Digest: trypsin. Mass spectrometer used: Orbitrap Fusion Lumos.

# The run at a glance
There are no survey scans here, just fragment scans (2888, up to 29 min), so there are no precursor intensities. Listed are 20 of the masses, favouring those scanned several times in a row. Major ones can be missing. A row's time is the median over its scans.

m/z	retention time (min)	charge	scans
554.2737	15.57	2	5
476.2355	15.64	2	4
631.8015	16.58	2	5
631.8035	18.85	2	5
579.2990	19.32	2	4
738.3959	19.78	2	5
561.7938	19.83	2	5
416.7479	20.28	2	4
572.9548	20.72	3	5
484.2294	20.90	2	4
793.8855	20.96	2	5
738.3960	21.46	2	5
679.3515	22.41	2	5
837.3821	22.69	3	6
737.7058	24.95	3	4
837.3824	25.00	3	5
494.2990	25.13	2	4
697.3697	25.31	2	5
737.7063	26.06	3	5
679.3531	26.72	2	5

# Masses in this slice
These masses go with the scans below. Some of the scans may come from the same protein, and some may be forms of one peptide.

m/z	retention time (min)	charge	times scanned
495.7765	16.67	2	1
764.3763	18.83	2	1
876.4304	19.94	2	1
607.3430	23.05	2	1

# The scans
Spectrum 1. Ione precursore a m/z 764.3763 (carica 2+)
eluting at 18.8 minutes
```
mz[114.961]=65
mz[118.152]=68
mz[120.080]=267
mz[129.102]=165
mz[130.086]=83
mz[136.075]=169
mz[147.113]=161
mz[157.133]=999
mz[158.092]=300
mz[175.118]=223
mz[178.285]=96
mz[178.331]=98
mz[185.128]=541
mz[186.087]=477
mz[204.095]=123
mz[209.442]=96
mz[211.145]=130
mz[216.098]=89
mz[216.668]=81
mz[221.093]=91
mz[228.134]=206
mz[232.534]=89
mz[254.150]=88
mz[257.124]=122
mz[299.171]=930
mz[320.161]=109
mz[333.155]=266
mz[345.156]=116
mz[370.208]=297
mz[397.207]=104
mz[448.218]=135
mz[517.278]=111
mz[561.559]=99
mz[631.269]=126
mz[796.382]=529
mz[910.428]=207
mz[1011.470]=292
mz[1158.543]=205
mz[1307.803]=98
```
Matches:
  AINAFTNPSTNSYK [secure]
Fragment annotation:
  147.11 y1
  397.21 y3
  796.38 y7
  910.43 y8
  1011.47 y9
  1158.54 y10
  185.13 b2
  299.17 b3
  370.21 b4
  517.28 b5
  129.10 y1-18
  130.09 y1-17
  157.13 a2
  158.09 int. NA-28
  186.09 int. NA
  216.10 int. TN
  228.13 int. IN
  320.16 int. AFT
  333.16 int. NAF
  120.08 imm(F)
  136.08 imm(Y)

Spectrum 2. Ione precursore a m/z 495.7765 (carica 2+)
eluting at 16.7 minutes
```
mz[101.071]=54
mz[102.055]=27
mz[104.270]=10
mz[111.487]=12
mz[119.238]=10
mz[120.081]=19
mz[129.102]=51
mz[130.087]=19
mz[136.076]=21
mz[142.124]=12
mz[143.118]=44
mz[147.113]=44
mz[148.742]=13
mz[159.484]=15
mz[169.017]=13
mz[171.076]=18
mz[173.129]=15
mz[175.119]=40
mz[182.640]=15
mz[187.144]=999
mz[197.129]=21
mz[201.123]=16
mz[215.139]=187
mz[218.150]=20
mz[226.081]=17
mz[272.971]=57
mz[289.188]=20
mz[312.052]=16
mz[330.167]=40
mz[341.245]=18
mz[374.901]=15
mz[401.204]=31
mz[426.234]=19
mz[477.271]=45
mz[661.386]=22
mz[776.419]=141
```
Matches:
  TIDAITSAAK [secure]
Fragment annotation:
  147.11 y1
  218.15 y2
  289.19 y3
  477.27 y5
  661.39 y7
  776.42 y8
  215.14 b2
  330.17 b3
  401.20 b4
  129.10 y1-18
  130.09 y1-17
  201.12 y2-17
  197.13 b2-18
  187.14 a2

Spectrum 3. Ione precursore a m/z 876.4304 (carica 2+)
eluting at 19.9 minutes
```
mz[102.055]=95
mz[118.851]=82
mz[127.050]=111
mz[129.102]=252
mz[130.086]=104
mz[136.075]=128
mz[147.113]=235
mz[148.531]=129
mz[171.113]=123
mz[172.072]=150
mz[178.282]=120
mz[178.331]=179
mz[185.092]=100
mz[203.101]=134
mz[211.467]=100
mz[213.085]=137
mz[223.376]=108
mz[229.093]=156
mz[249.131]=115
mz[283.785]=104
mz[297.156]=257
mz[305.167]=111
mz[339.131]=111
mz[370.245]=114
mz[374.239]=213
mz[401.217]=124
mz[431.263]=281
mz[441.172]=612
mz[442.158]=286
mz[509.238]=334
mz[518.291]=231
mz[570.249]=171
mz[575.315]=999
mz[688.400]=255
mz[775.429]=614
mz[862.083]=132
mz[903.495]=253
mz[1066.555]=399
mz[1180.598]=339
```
Matches:
  ETGNGLNYQSIGSGGGIK [secure]
Fragment annotation:
  147.11 y1
  374.24 y4
  431.26 y5
  518.29 y6
  575.32 y7
  688.40 y8
  775.43 y9
  903.50 y10
  1066.56 y11
  1180.60 y12
  129.10 y1-18
  130.09 y1-17
  213.09 b2-18
  441.17 b5-18
  442.16 b5-17
  102.06 a1
  203.10 a2
  171.11 int. GL
  172.07 int. GN
  229.09 int. GNG
  136.08 imm(Y)

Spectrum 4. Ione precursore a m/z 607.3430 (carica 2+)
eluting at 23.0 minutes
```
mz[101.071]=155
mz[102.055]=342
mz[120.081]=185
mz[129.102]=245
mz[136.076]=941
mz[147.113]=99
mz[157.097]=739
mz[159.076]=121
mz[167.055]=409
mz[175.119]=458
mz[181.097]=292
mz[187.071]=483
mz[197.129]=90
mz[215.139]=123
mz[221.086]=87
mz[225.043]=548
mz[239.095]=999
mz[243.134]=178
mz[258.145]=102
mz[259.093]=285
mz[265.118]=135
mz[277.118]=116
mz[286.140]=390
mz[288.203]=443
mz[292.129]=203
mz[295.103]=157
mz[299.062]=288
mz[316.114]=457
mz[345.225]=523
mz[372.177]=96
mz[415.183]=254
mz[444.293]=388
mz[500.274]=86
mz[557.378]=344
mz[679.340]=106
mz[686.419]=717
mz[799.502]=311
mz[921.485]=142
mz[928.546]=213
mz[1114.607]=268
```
Matches:
  VGEEIEIVGLR [secure]
Fragment annotation:
  175.12 y1
  288.20 y2
  345.23 y3
  444.29 y4
  557.38 y5
  686.42 y6
  799.50 y7
  928.55 y8
  1114.61 y10
  157.10 b2
  286.14 b3
  415.18 b4
  129.10 a2
  258.15 a3
  159.08 int. GE-28
  187.07 int. GE
  215.14 int. EI-28
  243.13 int. EI
  259.09 int. EE
  316.11 int. GEE
  372.18 int. EEI
  102.06 imm(E)

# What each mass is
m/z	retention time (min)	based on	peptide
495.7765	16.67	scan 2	TIDAITSAAK
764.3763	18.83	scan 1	AINAFTNPSTNSYK
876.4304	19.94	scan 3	ETGNGLNYQSIGSGGGIK
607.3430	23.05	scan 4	VGEEIEIVGLR